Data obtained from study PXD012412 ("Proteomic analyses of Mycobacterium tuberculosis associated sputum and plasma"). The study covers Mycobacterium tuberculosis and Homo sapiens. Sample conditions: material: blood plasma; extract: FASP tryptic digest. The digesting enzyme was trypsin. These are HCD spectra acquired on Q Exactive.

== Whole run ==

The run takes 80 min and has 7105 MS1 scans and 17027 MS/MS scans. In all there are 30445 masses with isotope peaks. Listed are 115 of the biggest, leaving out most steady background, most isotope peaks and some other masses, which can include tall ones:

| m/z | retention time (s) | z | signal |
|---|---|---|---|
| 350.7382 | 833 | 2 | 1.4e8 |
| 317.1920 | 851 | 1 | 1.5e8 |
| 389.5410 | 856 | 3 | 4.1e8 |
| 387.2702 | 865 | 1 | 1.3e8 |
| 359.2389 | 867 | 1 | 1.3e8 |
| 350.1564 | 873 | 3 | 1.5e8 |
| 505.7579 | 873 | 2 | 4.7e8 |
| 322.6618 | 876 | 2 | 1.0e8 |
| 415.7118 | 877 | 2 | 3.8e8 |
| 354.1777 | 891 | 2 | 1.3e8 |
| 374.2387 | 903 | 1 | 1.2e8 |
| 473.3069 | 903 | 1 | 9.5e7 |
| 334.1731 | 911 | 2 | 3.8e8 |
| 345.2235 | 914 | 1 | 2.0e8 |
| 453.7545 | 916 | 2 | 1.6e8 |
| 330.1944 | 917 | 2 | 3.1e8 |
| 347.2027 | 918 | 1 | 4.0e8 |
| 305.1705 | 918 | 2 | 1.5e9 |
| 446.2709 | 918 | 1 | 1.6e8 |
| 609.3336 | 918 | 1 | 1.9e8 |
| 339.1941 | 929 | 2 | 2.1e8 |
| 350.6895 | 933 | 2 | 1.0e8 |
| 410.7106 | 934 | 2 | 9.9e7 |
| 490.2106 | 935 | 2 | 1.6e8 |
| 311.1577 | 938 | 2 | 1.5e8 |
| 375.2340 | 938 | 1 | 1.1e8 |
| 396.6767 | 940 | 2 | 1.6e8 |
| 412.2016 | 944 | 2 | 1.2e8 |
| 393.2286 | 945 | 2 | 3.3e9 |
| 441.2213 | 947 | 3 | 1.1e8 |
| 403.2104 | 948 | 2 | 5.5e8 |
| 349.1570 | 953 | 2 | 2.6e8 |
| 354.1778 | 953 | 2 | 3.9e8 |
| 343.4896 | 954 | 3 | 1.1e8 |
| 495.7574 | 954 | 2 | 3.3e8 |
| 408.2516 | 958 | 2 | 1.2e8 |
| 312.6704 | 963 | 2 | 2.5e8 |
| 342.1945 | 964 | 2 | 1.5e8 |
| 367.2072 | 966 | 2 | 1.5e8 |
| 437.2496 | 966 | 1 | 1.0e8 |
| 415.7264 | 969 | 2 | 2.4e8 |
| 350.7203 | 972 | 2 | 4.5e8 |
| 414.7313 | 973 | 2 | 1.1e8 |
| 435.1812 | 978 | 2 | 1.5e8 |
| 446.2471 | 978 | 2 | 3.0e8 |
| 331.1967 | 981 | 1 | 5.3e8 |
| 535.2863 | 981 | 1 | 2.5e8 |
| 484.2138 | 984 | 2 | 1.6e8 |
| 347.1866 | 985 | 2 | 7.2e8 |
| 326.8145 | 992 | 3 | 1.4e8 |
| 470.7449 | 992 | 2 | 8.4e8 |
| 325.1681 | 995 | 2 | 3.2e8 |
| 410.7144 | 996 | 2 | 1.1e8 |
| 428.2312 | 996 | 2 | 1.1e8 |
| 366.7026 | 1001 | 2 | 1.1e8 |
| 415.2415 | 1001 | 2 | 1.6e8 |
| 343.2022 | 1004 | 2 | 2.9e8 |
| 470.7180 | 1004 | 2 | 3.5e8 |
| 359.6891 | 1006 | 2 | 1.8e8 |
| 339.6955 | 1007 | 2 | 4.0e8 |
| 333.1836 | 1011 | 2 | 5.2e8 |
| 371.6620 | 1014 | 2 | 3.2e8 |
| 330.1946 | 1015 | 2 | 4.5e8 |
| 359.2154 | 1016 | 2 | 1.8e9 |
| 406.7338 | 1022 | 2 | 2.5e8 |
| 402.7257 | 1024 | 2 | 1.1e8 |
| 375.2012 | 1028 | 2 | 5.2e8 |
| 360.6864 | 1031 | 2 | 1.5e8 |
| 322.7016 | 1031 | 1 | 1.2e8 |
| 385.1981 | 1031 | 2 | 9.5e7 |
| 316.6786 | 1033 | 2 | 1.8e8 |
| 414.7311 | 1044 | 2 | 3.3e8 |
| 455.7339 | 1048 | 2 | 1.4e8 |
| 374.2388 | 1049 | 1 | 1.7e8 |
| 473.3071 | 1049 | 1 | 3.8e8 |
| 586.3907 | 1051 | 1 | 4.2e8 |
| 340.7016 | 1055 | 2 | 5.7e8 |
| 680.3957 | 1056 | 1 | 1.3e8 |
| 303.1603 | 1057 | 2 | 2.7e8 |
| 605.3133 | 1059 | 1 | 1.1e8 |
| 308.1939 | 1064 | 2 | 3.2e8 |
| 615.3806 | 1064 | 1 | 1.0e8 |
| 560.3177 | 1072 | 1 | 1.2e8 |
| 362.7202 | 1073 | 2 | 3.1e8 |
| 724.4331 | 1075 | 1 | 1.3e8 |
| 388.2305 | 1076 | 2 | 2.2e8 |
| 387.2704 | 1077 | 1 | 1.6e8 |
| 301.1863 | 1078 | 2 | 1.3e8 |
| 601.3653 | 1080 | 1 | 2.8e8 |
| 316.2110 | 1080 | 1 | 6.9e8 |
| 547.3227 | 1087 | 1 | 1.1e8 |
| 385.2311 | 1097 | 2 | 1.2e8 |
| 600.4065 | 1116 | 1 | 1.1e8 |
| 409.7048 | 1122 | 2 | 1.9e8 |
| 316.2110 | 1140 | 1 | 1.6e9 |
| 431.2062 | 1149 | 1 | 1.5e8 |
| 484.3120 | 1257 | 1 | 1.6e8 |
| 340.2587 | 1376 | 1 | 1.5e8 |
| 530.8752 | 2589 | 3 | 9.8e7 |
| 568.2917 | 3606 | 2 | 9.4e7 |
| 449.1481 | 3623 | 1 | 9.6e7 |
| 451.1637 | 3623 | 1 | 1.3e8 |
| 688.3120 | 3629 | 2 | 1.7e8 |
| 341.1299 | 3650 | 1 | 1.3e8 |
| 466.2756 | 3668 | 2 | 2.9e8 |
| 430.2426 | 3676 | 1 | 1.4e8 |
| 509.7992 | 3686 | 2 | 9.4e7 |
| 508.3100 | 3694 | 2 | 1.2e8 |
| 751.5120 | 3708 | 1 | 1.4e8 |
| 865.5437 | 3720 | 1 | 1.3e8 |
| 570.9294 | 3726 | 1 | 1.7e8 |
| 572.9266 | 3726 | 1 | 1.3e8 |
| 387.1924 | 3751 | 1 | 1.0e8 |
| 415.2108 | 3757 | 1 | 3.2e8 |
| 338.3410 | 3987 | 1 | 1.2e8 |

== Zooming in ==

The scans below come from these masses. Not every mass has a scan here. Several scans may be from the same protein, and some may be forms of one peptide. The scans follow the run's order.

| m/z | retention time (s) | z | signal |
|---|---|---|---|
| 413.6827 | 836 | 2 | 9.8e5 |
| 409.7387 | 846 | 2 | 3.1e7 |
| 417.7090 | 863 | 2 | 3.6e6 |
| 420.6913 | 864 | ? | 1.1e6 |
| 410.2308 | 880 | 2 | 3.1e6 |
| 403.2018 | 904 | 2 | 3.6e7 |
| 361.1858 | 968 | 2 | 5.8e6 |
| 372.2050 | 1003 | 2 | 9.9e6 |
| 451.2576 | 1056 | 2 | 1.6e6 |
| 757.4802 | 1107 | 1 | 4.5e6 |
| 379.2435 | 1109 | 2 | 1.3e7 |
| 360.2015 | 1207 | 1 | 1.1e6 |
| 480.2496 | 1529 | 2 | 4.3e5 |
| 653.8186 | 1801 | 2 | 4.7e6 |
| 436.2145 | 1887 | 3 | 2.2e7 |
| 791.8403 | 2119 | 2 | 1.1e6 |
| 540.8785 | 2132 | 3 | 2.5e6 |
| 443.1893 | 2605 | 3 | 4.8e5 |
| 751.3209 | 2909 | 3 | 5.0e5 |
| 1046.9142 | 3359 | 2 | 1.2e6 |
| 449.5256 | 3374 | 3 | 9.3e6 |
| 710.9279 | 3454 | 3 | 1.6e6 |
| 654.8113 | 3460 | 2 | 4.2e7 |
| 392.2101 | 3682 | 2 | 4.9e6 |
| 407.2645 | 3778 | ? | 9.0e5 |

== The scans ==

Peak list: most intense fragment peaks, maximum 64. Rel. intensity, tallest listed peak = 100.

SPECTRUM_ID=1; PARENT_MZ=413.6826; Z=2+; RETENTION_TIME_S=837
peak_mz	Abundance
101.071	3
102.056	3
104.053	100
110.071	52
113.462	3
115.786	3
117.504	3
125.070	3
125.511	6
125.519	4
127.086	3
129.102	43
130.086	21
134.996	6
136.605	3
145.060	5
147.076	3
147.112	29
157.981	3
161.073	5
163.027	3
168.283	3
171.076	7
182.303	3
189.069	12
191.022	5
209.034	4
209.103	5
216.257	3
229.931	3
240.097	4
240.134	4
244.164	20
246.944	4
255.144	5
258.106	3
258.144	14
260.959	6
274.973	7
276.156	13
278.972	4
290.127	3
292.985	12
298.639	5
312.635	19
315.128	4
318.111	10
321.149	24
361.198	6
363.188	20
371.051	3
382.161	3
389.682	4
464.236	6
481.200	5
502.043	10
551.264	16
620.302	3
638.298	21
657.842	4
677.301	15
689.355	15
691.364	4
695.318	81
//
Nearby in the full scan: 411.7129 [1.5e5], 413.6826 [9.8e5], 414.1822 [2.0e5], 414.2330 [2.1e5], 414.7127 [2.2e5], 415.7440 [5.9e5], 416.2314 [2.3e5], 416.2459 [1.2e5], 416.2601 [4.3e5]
ID: MGSSTSEK
Confidence: firm
Ions assigned: 102.06 (imm. E) | 104.05 (imm. M) | 129.10 (y1-H2O) | 130.09 (y1-NH3) | 145.06 (int(GS)) | 147.11 (y1) | 161.07 (a2) | 189.07 (b2) | 258.14 (y2-H2O) | 276.16 (y2) | 363.19 (y3) | 464.24 (y4) | 551.26 (y5) | 638.30 (y6) | 677.30 (y7-H2O) | 695.32 (y7)

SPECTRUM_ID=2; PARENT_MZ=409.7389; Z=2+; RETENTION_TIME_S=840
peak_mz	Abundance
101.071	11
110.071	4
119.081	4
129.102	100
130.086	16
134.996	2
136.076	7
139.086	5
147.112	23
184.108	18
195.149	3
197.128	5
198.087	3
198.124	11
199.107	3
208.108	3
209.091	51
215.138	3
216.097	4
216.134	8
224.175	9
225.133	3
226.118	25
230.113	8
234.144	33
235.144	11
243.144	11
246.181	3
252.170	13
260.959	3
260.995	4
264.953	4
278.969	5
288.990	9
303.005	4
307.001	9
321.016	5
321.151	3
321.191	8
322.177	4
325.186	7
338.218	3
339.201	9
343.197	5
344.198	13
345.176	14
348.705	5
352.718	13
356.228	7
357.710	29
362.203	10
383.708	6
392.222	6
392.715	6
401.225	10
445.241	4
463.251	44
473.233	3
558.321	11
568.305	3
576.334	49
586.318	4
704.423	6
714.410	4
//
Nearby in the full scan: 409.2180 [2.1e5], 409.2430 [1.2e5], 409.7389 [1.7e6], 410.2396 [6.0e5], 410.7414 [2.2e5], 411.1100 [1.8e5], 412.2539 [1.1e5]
ID: NKLTQSK
Confidence: firm
Ions assigned: 101.07 (imm. Q) | 129.10 (y1-H2O) | 130.09 (y1-NH3) | 147.11 (y1) | 197.13 (int(LT-H2O)) | 198.09 (int(QS-H2O)) | 215.14 (int(LT)) | 216.10 (int(QS)) | 216.13 (y2-H2O) | 225.13 (b2-H2O) | 226.12 (b2-NH3) | 230.11 (int(TQ)) | 234.14 (y2) | 243.14 (b2) | 325.19 (int(LTQ-H2O)) | 338.22 (b3-H2O) | 339.20 (b3-NH3) | 343.20 (int(LTQ)) | 345.18 (y3-NH3) | 352.72 (y6^2+) | 356.23 (b3) | 362.20 (y3) | 401.23 (p-NH3^2+) | 445.24 (y4-H2O) | 463.25 (y4) | 558.32 (y5-H2O) | 568.31 (b5-NH3) | 576.33 (y5) | 704.42 (y6)

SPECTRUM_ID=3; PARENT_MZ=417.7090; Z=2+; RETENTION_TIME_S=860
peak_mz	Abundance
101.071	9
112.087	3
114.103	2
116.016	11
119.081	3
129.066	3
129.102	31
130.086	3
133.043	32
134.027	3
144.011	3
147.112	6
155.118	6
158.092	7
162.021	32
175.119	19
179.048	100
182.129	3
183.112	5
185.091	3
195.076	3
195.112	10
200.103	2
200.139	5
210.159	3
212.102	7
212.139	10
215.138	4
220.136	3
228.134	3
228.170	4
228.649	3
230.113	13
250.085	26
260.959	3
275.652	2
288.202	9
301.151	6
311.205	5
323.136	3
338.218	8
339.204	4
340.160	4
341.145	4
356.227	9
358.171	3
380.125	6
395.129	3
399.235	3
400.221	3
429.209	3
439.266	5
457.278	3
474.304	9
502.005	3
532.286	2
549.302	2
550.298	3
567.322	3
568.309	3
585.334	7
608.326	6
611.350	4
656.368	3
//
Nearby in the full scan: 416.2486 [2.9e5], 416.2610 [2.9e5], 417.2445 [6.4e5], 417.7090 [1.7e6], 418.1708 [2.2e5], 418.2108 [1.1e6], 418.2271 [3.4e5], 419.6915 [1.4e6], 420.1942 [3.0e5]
ID: KVQTQAC(cam)
Confidence: firm
Ions assigned: 101.07 (imm. Q) | 133.04 (imm. C(cam)) | 179.05 (y1) | 210.16 (b2-H2O) | 220.14 (b4-H2O^2+) | 228.17 (b2) | 250.09 (y2) | 301.15 (int(TQA)) | 338.22 (b3-H2O) | 339.20 (b3-NH3) | 340.16 (int(QTQ-H2O)) | 356.23 (b3) | 358.17 (int(QTQ)) | 429.21 (int(QTQA)) | 439.27 (b4-H2O) | 457.28 (b4) | 567.32 (b5-H2O) | 568.31 (b5-NH3) | 585.33 (b5) | 656.37 (b6)

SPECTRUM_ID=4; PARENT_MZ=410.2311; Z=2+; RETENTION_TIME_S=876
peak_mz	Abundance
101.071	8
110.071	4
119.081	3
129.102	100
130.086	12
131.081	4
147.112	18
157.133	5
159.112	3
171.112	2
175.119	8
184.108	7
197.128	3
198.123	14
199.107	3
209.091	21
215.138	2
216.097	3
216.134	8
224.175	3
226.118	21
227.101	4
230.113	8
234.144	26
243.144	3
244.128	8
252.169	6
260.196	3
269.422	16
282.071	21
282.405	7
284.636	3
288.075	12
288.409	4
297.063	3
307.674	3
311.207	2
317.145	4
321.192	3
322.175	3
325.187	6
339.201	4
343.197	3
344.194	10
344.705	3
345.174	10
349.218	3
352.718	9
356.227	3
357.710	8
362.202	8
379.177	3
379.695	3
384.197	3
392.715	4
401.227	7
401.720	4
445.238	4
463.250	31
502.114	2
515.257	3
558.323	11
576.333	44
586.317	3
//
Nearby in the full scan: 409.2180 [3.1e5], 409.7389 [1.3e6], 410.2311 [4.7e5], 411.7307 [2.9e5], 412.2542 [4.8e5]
Against scan 2, this peptide measures about 0.98 Da heavier. Shared peaks include scan 2's y1, y2, y3, y4, y5 and y6^2+. Moved by the same mass: that scan's b2 to 244.13.
ID: N(deam)KLTQSK
Confidence: firm
Ions assigned: 101.07 (imm. Q) | 129.10 (y1-H2O) | 130.09 (y1-NH3) | 147.11 (y1) | 197.13 (int(LT-H2O)) | 215.14 (int(LT)) | 216.10 (int(QS)) | 216.13 (a2) | 226.12 (b2-H2O) | 227.10 (b2-NH3) | 230.11 (int(TQ)) | 234.14 (y2) | 244.13 (b2) | 317.15 (int(TQS)) | 325.19 (int(LTQ-H2O)) | 339.20 (b3-H2O) | 343.20 (int(LTQ)) | 344.19 (y3-H2O) | 345.17 (y3-NH3) | 352.72 (y6^2+) | 362.20 (y3) | 401.23 (p-H2O^2+) | 401.72 (p-NH3^2+) | 445.24 (y4-H2O) | 463.25 (y4) | 558.32 (y5-H2O) | 576.33 (y5) | 586.32 (b5)

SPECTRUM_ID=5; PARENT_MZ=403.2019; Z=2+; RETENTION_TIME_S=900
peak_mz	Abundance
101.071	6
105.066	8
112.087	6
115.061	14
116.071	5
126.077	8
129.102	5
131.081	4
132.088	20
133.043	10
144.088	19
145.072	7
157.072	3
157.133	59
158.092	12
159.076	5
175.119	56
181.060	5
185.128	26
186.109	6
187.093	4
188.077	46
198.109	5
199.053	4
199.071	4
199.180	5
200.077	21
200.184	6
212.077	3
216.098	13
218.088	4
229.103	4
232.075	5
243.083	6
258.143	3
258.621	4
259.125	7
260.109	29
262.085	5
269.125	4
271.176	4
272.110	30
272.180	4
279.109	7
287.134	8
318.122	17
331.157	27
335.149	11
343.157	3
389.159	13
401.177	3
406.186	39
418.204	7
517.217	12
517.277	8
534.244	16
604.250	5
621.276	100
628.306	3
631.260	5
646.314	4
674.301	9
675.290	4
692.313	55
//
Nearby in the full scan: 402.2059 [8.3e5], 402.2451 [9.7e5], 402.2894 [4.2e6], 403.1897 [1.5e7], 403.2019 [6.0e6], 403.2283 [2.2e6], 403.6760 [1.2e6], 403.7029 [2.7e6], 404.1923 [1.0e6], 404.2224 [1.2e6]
ID: LASQAC(cam)R
Confidence: firm
Ions assigned: 101.07 (imm. Q) | 112.09 (imm. R-NH3) | 131.08 (int(AS-CO)) | 133.04 (imm. C(cam)) | 157.13 (a2) | 158.09 (y1-NH3) | 159.08 (int(AS)) | 175.12 (y1) | 185.13 (b2) | 216.10 (int(SQ)) | 232.08 (int(AC(cam))) | 269.13 (int(ASQ-H2O)) | 287.13 (int(ASQ)) | 318.12 (y2-NH3) | 335.15 (y2) | 389.16 (y3-NH3) | 406.19 (y3) | 517.22 (y4-NH3) | 534.24 (y4) | 604.25 (y5-NH3) | 621.28 (y5) | 674.30 (y6-H2O) | 675.29 (y6-NH3) | 692.31 (y6)

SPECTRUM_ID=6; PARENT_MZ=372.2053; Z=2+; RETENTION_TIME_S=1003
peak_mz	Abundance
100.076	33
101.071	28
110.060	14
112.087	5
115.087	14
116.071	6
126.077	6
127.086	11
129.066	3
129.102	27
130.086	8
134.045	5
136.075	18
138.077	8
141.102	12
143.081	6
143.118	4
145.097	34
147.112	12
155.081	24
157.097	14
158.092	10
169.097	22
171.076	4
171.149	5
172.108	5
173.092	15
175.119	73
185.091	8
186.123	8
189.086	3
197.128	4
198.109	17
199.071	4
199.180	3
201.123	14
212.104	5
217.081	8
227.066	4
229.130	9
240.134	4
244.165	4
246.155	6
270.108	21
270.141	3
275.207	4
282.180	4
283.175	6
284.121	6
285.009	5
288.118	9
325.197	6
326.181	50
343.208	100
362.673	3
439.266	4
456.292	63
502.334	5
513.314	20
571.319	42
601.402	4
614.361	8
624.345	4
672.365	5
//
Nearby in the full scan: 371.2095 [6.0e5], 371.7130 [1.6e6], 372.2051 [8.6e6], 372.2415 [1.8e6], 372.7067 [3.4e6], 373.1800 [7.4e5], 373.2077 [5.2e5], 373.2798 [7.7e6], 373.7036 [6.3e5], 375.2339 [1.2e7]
ID: ATDLPAR
Confidence: firm
Ions assigned: 112.09 (imm. R-NH3) | 141.10 (int(PA-CO)) | 145.10 (a2) | 155.08 (b2-H2O) | 158.09 (y1-NH3) | 169.10 (int(PA)) | 173.09 (b2) | 175.12 (y1) | 189.09 (int(TD-CO)) | 199.07 (int(TD-H2O)) | 217.08 (int(TD)) | 229.13 (y2-NH3) | 246.16 (y2) | 270.11 (b3-H2O) | 282.18 (int(LPA)) | 288.12 (b3) | 325.20 (y3-H2O) | 326.18 (y3-NH3) | 343.21 (y3) | 439.27 (y4-NH3) | 456.29 (y4) | 571.32 (y5) | 672.37 (y6)

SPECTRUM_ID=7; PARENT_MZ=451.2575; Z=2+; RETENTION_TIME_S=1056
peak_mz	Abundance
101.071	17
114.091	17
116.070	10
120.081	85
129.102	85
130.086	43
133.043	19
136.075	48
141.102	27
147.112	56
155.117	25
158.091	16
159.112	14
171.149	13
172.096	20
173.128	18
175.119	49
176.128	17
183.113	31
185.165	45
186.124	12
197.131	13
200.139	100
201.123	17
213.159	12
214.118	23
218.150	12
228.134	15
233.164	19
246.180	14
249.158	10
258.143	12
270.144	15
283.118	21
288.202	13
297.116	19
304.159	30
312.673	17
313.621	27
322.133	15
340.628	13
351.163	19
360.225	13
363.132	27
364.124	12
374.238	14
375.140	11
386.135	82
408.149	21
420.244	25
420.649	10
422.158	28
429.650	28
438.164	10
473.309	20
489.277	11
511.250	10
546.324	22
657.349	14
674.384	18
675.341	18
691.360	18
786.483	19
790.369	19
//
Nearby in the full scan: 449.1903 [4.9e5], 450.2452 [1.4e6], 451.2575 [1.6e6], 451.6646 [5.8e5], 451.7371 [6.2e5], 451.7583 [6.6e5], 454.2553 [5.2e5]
ID: (carb)-LATDGIIR
Confidence: speculative
Next best: NIQSVNVK (speculative); NISNLNVK (speculative)
Another sequence also explains some of the peaks.
Ions assigned, assuming the first: 129.10 (a1) | 158.09 (y1-NH3) | 175.12 (y1) | 200.14 (a2) | 228.13 (b2) | 288.20 (y2) | 657.35 (y6-NH3) | 674.38 (y6)

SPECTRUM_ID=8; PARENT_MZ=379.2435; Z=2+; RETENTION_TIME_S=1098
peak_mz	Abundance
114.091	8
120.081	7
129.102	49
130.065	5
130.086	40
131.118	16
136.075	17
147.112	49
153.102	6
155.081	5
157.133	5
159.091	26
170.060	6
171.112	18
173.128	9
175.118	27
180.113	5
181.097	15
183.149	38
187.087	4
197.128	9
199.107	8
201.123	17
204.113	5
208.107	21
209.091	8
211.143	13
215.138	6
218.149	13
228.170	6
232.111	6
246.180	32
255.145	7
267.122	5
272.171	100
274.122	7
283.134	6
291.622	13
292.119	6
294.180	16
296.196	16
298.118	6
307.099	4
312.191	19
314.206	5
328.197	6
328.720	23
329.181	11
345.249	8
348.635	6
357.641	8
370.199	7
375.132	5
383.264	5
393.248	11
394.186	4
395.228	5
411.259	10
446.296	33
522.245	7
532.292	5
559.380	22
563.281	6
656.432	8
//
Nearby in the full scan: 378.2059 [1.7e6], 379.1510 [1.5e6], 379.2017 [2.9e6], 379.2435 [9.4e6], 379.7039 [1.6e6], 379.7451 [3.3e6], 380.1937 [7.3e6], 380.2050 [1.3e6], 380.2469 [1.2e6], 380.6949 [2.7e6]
ID: TPITVVK
Confidence: firm
Ions assigned: 129.10 (y1-H2O) | 130.09 (y1-NH3) | 147.11 (y1) | 171.11 (a2) | 181.10 (b2-H2O) | 199.11 (b2) | 215.14 (y4-NH3^2+) | 228.17 (y2-H2O) | 246.18 (y2) | 294.18 (b3-H2O) | 296.20 (int(ITV-H2O)) | 312.19 (b3) | 314.21 (int(ITV)) | 328.72 (y6^2+) | 345.25 (y3) | 395.23 (b4-H2O) | 411.26 (int(PITV)) | 446.30 (y4) | 559.38 (y5) | 656.43 (y6)

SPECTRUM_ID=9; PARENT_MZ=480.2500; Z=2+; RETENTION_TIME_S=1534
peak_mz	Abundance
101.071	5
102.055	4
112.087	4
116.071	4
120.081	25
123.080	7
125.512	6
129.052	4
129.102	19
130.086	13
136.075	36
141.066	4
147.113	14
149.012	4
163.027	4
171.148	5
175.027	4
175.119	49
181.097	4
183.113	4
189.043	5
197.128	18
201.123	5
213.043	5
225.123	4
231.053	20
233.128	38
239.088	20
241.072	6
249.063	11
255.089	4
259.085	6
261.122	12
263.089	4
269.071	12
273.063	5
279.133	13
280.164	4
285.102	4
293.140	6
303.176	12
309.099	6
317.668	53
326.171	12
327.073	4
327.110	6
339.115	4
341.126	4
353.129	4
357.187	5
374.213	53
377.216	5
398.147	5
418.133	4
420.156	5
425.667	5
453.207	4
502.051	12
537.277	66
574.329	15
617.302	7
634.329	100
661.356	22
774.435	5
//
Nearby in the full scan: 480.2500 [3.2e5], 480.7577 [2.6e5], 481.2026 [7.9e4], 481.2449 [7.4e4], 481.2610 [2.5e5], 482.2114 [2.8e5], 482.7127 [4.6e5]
ID: (pyro)-QLTPYAQR
Confidence: firm
Ions assigned: 101.07 (imm. Q) | 112.09 (imm. R-NH3) | 136.08 (imm. Y) | 175.12 (y1) | 197.13 (a2) | 225.12 (b2) | 233.13 (int(PY-CO)) | 261.12 (int(PY)) | 303.18 (y2) | 317.67 (y5^2+) | 326.17 (b3) | 357.19 (y3-NH3) | 374.21 (y3) | 537.28 (y4) | 617.30 (y5-NH3) | 634.33 (y5)

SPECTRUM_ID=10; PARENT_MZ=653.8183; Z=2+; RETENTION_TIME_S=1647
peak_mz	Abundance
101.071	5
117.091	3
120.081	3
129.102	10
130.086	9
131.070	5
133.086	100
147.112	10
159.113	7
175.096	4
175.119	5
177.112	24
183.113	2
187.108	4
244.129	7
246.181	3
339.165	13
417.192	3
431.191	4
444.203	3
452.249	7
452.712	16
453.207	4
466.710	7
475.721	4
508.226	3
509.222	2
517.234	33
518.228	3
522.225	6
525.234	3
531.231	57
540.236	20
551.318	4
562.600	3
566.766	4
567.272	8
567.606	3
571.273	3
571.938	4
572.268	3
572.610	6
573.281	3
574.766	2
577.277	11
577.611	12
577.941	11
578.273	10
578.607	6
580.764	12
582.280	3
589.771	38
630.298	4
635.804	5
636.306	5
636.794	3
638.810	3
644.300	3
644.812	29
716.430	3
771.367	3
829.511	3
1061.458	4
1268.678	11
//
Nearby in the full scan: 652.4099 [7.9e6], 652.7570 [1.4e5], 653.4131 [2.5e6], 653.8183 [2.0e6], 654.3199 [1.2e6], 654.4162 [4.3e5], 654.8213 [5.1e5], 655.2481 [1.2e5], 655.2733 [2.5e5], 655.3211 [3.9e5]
ID: unidentified

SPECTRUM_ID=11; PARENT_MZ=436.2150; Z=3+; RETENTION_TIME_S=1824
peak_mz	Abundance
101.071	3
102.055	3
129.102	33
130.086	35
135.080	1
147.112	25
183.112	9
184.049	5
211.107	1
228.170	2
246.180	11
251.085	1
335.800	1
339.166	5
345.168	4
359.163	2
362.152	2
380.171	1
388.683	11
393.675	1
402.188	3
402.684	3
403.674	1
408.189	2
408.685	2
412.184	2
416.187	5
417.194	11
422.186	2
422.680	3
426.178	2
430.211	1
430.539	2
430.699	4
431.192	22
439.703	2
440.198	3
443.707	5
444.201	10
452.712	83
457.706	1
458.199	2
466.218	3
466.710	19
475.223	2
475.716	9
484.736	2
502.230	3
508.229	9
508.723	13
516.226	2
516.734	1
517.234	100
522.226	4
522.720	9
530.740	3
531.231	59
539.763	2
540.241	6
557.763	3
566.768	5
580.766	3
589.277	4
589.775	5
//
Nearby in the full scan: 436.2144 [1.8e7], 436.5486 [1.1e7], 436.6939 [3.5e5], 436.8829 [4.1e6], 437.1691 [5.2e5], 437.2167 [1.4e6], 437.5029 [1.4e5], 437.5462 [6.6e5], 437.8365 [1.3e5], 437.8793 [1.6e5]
ID: unknown

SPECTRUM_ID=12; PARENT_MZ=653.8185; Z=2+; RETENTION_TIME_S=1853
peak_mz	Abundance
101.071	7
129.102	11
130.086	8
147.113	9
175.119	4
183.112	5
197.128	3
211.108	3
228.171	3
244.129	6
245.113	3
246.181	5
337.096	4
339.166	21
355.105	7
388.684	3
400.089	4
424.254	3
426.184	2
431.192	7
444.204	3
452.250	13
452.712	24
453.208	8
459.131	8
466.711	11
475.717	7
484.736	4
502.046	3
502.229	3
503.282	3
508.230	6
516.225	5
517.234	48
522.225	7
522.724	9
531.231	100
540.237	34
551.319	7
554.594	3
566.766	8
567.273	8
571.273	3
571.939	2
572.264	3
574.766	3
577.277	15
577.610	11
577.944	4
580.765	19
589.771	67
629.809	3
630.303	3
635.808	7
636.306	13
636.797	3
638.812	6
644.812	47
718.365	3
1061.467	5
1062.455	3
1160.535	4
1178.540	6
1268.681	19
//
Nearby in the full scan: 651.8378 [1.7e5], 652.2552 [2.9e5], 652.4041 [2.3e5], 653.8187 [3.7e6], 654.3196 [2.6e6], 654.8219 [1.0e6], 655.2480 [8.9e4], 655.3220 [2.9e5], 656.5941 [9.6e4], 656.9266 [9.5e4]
ID: none found

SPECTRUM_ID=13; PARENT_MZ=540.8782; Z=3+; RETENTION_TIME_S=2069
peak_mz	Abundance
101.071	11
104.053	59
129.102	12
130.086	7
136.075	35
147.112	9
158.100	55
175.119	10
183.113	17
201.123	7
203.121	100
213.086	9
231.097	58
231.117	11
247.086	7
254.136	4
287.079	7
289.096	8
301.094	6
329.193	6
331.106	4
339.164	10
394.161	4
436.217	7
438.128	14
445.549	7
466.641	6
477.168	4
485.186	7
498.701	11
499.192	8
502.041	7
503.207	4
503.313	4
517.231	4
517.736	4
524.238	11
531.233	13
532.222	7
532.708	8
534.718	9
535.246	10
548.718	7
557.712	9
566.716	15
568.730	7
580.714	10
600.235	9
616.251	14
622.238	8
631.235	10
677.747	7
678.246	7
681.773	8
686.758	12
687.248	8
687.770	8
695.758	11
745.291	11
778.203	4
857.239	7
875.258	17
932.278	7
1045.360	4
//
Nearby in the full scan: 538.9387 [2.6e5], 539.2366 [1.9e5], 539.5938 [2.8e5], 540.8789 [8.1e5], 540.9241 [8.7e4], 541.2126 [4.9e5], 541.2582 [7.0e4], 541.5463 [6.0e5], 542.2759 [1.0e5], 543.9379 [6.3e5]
ID: MVETALTPDAC(cam)YPD and a calcium ion in place of two protons (+37.947 Da), position not fixed by the fragments
Confidence: tentative
Ions assigned: 104.05 (imm. M) | 136.08 (imm. Y) | 203.12 (a2) | 213.09 (y2-H2O) | 231.10 (y2) | 231.12 (b2) | 394.16 (y3) | 778.20 (y6) | 857.24 (y7-H2O) | 875.26 (y7)

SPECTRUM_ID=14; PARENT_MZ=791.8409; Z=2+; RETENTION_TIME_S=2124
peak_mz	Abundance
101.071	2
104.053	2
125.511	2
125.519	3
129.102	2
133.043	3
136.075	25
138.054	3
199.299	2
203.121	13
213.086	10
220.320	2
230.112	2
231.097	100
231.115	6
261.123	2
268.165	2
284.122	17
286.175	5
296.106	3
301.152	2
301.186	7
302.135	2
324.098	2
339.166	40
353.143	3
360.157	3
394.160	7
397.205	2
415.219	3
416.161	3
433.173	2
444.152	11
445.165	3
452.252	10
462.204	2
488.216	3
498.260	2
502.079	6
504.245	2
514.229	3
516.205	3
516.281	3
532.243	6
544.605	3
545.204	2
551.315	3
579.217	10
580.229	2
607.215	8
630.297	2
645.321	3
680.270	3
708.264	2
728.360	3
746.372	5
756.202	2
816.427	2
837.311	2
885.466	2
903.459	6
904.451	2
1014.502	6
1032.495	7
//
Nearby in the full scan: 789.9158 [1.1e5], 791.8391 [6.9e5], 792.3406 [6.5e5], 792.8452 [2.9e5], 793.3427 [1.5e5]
ID: MVETALTPDAC(cam)YPD
Confidence: firm
Ions assigned: 104.05 (imm. M) | 133.04 (imm. C(cam)) | 136.08 (imm. Y) | 203.12 (a2) | 213.09 (y2-H2O) | 231.10 (y2) | 231.12 (b2) | 261.12 (int(YP)) | 268.17 (int(TAL-H2O)) | 284.12 (int(PDA)) | 286.18 (int(TAL)) | 296.11 (int(C(cam)Y-CO)) | 302.14 (int(ETA)) | 324.10 (int(C(cam)Y)) | 360.16 (b3) | 394.16 (y3) | 415.22 (int(ETAL)) | 444.15 (int(PDAC(cam))) | 504.25 (a5) | 514.23 (b5-H2O) | 532.24 (b5) | 607.22 (y5-H2O) | 645.32 (b6) | 728.36 (b7-H2O) | 746.37 (b7) | 837.31 (y7)

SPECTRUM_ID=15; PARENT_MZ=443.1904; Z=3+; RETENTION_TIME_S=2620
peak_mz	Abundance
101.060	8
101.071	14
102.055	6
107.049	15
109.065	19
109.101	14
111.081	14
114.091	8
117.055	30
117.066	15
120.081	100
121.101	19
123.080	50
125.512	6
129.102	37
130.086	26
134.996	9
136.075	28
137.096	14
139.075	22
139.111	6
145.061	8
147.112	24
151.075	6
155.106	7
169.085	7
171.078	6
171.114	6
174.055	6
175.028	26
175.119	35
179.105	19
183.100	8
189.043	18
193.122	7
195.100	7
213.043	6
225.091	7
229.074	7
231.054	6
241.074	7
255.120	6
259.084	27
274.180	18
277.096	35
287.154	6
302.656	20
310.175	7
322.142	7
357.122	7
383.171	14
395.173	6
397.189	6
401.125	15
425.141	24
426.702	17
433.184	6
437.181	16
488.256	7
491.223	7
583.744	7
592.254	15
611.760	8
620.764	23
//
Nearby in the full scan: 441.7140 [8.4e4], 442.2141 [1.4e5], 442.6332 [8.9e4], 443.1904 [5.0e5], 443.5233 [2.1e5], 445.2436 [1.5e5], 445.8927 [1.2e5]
ID: unassigned

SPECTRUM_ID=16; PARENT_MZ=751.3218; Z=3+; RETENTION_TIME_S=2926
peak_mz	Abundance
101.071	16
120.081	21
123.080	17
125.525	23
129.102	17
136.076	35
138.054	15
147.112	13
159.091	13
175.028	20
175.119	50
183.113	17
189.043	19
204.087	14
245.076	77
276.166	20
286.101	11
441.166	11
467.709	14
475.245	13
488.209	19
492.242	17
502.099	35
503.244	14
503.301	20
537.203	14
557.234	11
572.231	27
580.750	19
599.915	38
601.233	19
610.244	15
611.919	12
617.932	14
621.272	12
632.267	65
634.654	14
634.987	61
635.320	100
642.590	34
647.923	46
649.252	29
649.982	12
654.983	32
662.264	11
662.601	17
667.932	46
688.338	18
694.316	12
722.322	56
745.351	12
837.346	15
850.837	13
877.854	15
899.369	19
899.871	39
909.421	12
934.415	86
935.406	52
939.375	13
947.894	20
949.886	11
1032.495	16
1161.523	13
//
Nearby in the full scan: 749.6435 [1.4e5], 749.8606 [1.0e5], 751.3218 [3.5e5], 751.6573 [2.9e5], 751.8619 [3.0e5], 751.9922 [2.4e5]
ID: EDIPPADLSDQVPDTESETR with a calcium ion in place of two protons (+37.947 Da) (unlocalised)
Confidence: good
Ions assigned: 101.07 (imm. Q) | 175.12 (y1) | 245.08 (b2) | 276.17 (y2) | 467.71 (y8^2+) | 492.24 (y4) | 621.27 (y5) | 632.27 (y17^3+) | 722.32 (y6) | 837.35 (y7) | 850.84 (y15^2+) | 899.37 (y16^2+) | 899.87 (y16^2+ isotope) | 934.42 (y8) | 939.38 (y17-NH3^2+) | 947.89 (y17^2+) | 1161.52 (y10)

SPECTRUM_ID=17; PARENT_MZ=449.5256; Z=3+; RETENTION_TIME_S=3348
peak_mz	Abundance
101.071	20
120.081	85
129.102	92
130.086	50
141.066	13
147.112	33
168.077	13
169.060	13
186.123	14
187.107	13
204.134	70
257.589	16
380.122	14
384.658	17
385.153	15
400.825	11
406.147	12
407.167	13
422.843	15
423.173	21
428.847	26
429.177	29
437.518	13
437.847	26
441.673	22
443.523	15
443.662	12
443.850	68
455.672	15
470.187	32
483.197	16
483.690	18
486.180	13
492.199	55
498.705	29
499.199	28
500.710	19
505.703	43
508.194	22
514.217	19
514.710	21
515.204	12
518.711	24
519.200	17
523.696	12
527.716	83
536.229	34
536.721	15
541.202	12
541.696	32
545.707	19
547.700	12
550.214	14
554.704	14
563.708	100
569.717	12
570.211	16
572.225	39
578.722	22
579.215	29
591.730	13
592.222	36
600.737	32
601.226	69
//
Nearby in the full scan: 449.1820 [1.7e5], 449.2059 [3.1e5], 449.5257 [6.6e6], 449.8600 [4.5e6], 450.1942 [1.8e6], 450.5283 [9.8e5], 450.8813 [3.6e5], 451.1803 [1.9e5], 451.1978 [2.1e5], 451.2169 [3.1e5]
ID: QGFGNVATNTDGK and a calcium ion in place of two protons (+37.947 Da), position not fixed by the fragments
Confidence: speculative
Ions assigned: 101.07 (a1) | 120.08 (imm. F) | 129.10 (y1-H2O) | 130.09 (y1-NH3) | 147.11 (y1) | 168.08 (b2-H2O) | 169.06 (b2-NH3) | 186.12 (y2-H2O) | 187.11 (y2-NH3) | 204.13 (y2) | 443.52 (p-H2O^3+) | 443.85 (p-NH3^3+) | 470.19 (y9-H2O^2+) | 498.71 (y10-H2O^2+) | 499.20 (y10-NH3^2+)

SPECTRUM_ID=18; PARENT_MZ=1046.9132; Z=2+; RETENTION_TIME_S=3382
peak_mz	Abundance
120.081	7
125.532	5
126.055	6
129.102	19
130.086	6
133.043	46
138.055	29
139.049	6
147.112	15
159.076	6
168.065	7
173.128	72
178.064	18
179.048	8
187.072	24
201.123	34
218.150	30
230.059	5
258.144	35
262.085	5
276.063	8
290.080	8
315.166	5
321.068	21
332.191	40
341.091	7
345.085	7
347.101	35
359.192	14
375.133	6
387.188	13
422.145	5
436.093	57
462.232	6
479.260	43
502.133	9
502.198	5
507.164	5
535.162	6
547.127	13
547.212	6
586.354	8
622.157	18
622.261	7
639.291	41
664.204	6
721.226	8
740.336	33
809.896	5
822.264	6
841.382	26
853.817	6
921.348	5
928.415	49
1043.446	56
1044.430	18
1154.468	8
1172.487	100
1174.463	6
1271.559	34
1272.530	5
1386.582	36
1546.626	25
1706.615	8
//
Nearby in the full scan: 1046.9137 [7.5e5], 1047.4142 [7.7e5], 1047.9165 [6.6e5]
ID: SLGEC(cam)C(cam)DVEDSTTC(cam)FNAK
Confidence: firm
Ions assigned: 120.08 (imm. F) | 129.10 (y1-H2O) | 130.09 (y1-NH3) | 133.04 (imm. C(cam)) | 147.11 (y1) | 159.08 (int(GE-CO)) | 173.13 (a2) | 187.07 (int(GE)) | 201.12 (b2) | 218.15 (y2) | 258.14 (b3) | 262.09 (int(TC(cam))) | 276.06 (int(C(cam)D)) | 290.08 (int(EC(cam))) | 315.17 (y3-NH3) | 321.07 (int(C(cam)C(cam))) | 332.19 (y3) | 347.10 (int(GEC(cam))) | 359.19 (a4) | 375.13 (int(C(cam)DV)) | 387.19 (b4) | 422.15 (int(C(cam)FN)) | 436.09 (int(C(cam)C(cam)D)) | 462.23 (y4-NH3) | 479.26 (y4) | 535.16 (int(C(cam)C(cam)DV)) | 547.21 (b5) | 622.26 (y5-NH3) | 639.29 (y5) | 740.34 (y6) | 822.26 (b7) | 841.38 (y7) | 853.82 (y14^2+) | 921.35 (b8) | 928.42 (y8) | 1043.45 (y9) | 1154.47 (y10-H2O) | 1172.49 (y10) | 1271.56 (y11) | 1386.58 (y12) | 1546.63 (y13)

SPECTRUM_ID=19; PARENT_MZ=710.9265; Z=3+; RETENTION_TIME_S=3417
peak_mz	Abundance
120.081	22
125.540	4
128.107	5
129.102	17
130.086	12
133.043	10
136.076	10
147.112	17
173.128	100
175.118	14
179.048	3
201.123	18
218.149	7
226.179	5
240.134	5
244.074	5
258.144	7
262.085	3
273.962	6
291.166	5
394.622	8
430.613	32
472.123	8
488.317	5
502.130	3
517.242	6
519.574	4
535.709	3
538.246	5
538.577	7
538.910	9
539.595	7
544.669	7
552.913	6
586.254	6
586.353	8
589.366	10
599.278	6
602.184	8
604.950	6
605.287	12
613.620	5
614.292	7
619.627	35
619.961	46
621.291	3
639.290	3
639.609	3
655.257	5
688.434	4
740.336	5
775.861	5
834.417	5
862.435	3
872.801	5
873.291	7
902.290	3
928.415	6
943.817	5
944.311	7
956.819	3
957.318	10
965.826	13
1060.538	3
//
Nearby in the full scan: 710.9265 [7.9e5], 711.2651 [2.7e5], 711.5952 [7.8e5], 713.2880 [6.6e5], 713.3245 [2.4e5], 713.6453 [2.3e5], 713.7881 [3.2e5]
Relative to scan 18, this peptide measures about 37.95 Da heavier. Recurring here: scan 18's b2, b3, y1, y2, y5, y6 and y8. Moved by the same mass, divided by the ion's charge: that scan's y14^2+ to 872.80.
ID: SLGEC(cam)C(cam)DVEDSTTC(cam)FNAK with a calcium ion in place of two protons (+37.947 Da); the site is not settled
Confidence: good
Ions assigned: 120.08 (imm. F) | 129.10 (y1-H2O) | 130.09 (y1-NH3) | 133.04 (imm. C(cam)) | 147.11 (y1) | 173.13 (a2) | 201.12 (b2) | 218.15 (y2) | 240.13 (y4^2+) | 258.14 (b3) | 639.29 (y5) | 740.34 (y6) | 872.80 (y14^2+) | 928.42 (y8) | 956.82 (y16-H2O^2+) | 957.32 (y16-NH3^2+) | 965.83 (y16^2+)

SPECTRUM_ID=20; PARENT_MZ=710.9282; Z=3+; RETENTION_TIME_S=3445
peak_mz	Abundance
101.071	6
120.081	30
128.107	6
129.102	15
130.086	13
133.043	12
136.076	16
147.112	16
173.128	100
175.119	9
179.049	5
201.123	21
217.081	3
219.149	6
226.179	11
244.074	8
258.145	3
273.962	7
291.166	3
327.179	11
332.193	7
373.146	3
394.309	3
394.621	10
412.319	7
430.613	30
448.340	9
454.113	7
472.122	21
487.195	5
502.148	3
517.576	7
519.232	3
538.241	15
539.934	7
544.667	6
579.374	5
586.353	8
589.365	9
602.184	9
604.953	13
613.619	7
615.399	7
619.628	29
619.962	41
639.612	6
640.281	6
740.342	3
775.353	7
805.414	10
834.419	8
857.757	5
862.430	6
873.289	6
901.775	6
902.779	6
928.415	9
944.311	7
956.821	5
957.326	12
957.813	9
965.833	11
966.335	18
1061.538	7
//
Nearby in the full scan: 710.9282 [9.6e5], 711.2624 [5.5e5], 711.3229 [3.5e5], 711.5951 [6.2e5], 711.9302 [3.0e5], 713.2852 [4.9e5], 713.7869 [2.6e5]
ID: SLGEC(cam)C(cam)DVEDSTTC(cam)FNAK with a calcium ion in place of two protons (+37.947 Da) (unlocalised)
Confidence: tentative
Ions assigned: 120.08 (imm. F) | 129.10 (y1-H2O) | 130.09 (y1-NH3) | 133.04 (imm. C(cam)) | 147.11 (y1) | 173.13 (a2) | 201.12 (b2) | 258.15 (b3) | 332.19 (y3) | 740.34 (y6) | 928.42 (y8) | 956.82 (y16-H2O^2+) | 957.33 (y16-NH3^2+) | 965.83 (y16^2+) | 966.34 (y16^2+ isotope)

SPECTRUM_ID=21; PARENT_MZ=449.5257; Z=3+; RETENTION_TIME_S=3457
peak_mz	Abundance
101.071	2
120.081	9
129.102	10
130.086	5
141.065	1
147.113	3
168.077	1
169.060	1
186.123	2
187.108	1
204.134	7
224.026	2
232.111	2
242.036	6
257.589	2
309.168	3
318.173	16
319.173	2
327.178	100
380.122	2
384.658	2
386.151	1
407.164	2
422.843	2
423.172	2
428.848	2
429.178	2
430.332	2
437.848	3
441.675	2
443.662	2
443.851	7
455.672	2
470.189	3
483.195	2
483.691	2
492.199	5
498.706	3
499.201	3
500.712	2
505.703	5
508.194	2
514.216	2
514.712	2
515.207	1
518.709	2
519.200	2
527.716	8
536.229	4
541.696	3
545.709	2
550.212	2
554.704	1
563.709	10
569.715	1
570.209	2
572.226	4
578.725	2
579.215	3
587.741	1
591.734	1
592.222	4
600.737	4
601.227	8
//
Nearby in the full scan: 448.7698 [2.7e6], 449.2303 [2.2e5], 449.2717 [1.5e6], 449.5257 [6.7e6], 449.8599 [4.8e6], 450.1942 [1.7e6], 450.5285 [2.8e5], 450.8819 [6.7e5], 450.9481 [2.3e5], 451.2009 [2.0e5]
ID: QGFGNVATNTDGK with a calcium ion in place of two protons (+37.947 Da); the site is not settled
Confidence: tentative
Ions assigned: 101.07 (a1) | 120.08 (imm. F) | 129.10 (y1-H2O) | 130.09 (y1-NH3) | 147.11 (y1) | 168.08 (b2-H2O) | 169.06 (b2-NH3) | 186.12 (y2-H2O) | 187.11 (y2-NH3) | 204.13 (y2) | 443.85 (p-NH3^3+) | 470.19 (y9-H2O^2+) | 498.71 (y10-H2O^2+) | 499.20 (y10-NH3^2+)

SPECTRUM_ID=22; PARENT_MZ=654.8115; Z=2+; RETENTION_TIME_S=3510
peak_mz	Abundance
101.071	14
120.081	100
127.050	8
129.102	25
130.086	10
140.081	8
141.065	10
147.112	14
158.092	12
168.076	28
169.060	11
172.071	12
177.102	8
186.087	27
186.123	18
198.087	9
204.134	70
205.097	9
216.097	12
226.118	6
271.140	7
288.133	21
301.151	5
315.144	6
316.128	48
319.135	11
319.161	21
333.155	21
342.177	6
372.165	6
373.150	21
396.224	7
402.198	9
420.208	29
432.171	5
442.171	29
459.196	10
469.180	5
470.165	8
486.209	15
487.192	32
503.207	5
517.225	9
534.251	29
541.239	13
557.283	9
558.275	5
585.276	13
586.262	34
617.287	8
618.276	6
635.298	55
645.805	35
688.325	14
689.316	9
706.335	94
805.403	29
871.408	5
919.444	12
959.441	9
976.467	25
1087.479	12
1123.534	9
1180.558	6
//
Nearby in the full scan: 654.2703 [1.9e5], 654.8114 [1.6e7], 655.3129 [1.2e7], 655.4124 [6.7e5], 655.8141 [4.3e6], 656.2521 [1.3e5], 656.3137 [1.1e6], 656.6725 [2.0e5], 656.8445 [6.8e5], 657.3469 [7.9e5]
ID: QGFGNVATNTDGK
Confidence: firm
Ions assigned: 101.07 (a1) | 120.08 (imm. F) | 129.10 (y1-H2O) | 130.09 (y1-NH3) | 147.11 (y1) | 158.09 (a2) | 168.08 (b2-H2O) | 169.06 (b2-NH3) | 172.07 (int(GN)) | 177.10 (int(GF-CO)) | 186.09 (b2) | 186.12 (y2-H2O) | 198.09 (int(TN-H2O)) | 204.13 (y2) | 205.10 (int(GF)) | 216.10 (int(TN)) | 271.14 (int(GNV)) | 301.15 (y3-H2O) | 315.14 (b3-H2O) | 316.13 (b3-NH3) | 319.16 (y3) | 333.16 (b3) | 342.18 (int(GNVA)) | 372.17 (b4-H2O) | 373.15 (b4-NH3) | 402.20 (y4-H2O) | 420.21 (y4) | 432.17 (int(TNTD)) | 486.21 (b5-H2O) | 487.19 (b5-NH3) | 517.23 (y5-NH3) | 534.25 (y5) | 585.28 (b6-H2O) | 586.26 (b6-NH3) | 617.29 (y6-H2O) | 618.28 (y6-NH3) | 635.30 (y6) | 645.81 (p-H2O^2+) | 688.33 (y7-H2O) | 706.34 (y7) | 805.40 (y8) | 871.41 (b9-H2O) | 919.44 (y9) | 959.44 (y10-NH3) | 976.47 (y10) | 1087.48 (b11-H2O) | 1123.53 (y11) | 1180.56 (y12)

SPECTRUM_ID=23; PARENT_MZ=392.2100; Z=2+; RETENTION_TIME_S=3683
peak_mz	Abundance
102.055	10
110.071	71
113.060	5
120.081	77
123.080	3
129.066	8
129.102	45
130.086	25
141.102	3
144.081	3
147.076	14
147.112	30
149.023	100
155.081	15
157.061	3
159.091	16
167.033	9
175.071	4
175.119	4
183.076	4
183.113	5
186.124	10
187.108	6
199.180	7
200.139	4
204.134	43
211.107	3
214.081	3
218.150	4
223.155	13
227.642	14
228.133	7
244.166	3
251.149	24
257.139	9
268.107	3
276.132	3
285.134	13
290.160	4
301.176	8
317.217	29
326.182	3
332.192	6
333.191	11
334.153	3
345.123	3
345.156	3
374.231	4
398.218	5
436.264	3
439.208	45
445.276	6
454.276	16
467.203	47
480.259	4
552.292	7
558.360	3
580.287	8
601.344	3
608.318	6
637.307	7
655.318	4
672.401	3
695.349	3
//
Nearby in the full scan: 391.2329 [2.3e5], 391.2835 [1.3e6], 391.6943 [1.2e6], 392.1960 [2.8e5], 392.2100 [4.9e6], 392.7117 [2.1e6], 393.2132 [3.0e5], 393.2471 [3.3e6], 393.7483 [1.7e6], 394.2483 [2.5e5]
ID: (carb)-THGQIGK
Confidence: good
Ions assigned: 110.07 (imm. H) | 129.10 (y1-H2O) | 130.09 (y1-NH3) | 147.11 (y1) | 186.12 (y2-H2O) | 187.11 (y2-NH3) | 204.13 (y2) | 317.22 (y3) | 445.28 (y4) | 467.20 (b4) | 552.29 (a5) | 580.29 (b5) | 637.31 (b6)

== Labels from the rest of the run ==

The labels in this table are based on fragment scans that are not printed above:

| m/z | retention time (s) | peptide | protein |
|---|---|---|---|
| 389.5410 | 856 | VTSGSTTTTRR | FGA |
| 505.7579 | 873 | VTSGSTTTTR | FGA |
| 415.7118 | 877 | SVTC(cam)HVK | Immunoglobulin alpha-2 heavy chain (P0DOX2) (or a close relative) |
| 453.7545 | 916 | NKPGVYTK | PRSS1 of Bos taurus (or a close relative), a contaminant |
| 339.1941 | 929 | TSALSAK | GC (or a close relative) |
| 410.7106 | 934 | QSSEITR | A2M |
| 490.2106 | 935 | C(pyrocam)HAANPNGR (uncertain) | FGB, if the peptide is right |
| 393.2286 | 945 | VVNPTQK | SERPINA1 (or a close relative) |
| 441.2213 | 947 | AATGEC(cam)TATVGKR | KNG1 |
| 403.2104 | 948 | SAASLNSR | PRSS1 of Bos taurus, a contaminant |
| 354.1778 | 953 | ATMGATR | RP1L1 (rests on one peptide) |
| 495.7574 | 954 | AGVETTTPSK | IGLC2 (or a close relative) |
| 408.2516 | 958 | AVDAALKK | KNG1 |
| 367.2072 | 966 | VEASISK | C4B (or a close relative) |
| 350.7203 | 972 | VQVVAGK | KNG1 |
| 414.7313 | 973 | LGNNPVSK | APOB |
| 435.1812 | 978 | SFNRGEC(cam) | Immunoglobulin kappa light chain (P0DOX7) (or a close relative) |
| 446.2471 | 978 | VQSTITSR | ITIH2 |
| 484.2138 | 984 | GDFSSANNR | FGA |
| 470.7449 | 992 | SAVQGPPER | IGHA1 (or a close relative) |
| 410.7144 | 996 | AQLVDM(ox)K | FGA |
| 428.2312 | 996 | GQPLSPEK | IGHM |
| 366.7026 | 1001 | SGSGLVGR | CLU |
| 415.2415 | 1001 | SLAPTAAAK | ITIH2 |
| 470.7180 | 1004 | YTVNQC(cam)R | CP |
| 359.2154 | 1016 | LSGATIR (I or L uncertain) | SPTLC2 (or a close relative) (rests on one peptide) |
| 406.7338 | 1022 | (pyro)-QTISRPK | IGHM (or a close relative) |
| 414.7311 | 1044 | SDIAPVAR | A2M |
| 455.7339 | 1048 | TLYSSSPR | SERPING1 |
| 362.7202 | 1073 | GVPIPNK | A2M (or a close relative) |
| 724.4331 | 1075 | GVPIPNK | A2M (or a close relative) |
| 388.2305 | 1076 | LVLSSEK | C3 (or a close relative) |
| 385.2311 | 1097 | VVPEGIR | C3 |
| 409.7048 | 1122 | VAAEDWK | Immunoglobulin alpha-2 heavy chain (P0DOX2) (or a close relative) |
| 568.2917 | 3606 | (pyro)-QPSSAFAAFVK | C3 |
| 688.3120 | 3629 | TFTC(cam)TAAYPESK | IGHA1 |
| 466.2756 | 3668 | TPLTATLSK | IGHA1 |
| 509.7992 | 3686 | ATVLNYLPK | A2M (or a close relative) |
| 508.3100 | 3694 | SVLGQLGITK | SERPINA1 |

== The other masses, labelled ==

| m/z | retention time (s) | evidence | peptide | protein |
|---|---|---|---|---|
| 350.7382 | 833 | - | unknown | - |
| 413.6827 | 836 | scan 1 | MGSSTSEK | C6 |
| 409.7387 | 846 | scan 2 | NKLTQSK | C3 (or a close relative) |
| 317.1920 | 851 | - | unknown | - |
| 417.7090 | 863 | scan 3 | KVQTQAC(cam) | C8A |
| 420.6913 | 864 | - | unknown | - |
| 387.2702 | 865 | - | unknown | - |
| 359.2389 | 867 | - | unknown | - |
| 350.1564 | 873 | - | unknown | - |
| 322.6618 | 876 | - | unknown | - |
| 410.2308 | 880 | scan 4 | N(deam)KLTQSK | C3 (or a close relative) |
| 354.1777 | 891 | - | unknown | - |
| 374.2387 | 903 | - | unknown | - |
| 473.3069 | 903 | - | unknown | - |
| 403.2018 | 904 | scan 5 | LASQAC(cam)R | F12 |
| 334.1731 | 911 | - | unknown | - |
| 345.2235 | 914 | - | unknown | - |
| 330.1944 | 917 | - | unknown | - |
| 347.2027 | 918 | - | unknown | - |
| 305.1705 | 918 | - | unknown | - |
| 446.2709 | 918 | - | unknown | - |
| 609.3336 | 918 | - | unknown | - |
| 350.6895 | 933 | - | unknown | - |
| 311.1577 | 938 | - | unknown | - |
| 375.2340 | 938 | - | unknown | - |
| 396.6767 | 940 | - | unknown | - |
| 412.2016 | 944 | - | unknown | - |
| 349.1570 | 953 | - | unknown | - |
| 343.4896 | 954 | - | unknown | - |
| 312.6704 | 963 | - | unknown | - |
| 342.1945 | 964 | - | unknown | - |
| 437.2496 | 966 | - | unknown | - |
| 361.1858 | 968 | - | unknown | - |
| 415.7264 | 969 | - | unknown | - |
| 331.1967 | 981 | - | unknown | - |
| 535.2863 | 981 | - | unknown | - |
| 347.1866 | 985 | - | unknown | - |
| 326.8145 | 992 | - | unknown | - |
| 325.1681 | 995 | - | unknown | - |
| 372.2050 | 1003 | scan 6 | ATDLPAR | RIMS1 |
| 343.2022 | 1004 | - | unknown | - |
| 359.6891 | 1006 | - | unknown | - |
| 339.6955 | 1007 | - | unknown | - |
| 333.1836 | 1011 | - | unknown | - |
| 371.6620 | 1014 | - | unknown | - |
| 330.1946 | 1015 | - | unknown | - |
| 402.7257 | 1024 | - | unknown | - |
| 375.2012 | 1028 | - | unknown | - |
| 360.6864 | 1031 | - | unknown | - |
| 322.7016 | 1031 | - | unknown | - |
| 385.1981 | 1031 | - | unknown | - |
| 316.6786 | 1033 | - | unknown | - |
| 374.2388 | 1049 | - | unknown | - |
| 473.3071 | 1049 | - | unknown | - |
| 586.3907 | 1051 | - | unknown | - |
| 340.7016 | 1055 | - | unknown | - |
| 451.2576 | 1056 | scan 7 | (carb)-LATDGIIR (only a guess) | ctpG, if the peptide is right |
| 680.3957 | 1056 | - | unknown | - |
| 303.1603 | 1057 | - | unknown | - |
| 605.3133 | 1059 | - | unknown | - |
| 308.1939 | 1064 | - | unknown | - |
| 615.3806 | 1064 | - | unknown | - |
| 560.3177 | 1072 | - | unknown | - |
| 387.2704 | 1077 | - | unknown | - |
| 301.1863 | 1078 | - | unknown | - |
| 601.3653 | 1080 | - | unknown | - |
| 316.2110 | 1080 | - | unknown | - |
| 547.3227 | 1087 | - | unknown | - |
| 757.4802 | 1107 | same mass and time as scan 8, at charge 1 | TPITVVK | GSN |
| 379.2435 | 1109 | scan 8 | TPITVVK | GSN |
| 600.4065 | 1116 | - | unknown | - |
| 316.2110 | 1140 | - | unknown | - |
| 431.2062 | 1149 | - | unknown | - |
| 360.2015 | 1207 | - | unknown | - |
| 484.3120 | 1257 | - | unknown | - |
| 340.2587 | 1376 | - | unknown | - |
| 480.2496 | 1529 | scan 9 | (pyro)-QLTPYAQR | APOA4 |
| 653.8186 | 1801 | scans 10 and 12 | unknown | - |
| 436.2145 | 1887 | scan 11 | unknown | - |
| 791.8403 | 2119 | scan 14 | MVETALTPDAC(cam)YPD | JCHAIN |
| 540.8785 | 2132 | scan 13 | MVETALTPDAC(cam)YPD, carrying a calcium ion in place of two protons (+37.947 Da) at an undetermined site (only a guess) | JCHAIN, if the peptide is right |
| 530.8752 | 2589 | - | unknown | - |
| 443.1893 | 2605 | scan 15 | unknown | - |
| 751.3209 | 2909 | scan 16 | EDIPPADLSDQVPDTESETR with a calcium ion in place of two protons (+37.947 Da) (unlocalised) | C3 |
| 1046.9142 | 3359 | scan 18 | SLGEC(cam)C(cam)DVEDSTTC(cam)FNAK | GC |
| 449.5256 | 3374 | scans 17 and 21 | QGFGNVATNTDGK and a calcium ion in place of two protons (+37.947 Da), position not fixed by the fragments (only a guess) | FGB, if the peptide is right |
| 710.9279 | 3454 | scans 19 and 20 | SLGEC(cam)C(cam)DVEDSTTC(cam)FNAK and a calcium ion in place of two protons (+37.947 Da), position not fixed by the fragments | GC |
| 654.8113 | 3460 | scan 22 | QGFGNVATNTDGK | FGB |
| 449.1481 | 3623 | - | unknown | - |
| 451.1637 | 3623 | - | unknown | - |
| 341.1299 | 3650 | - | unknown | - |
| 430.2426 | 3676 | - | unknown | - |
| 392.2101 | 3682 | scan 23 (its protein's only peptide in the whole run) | (carb)-THGQIGK | BCL11B (or a close relative) (rests on one peptide) |
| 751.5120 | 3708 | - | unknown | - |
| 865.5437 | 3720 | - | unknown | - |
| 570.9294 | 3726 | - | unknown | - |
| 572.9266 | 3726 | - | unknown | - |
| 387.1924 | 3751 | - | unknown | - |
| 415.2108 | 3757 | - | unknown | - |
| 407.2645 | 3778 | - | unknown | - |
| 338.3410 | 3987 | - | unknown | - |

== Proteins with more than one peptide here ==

- Scans 2, 4 and 16: 2 peptides of Complement C3 (C3, P01024). These scans cover residues 609-615 and 960-979 of its 1663 residues. 1 of the peptides could also come from a close relative.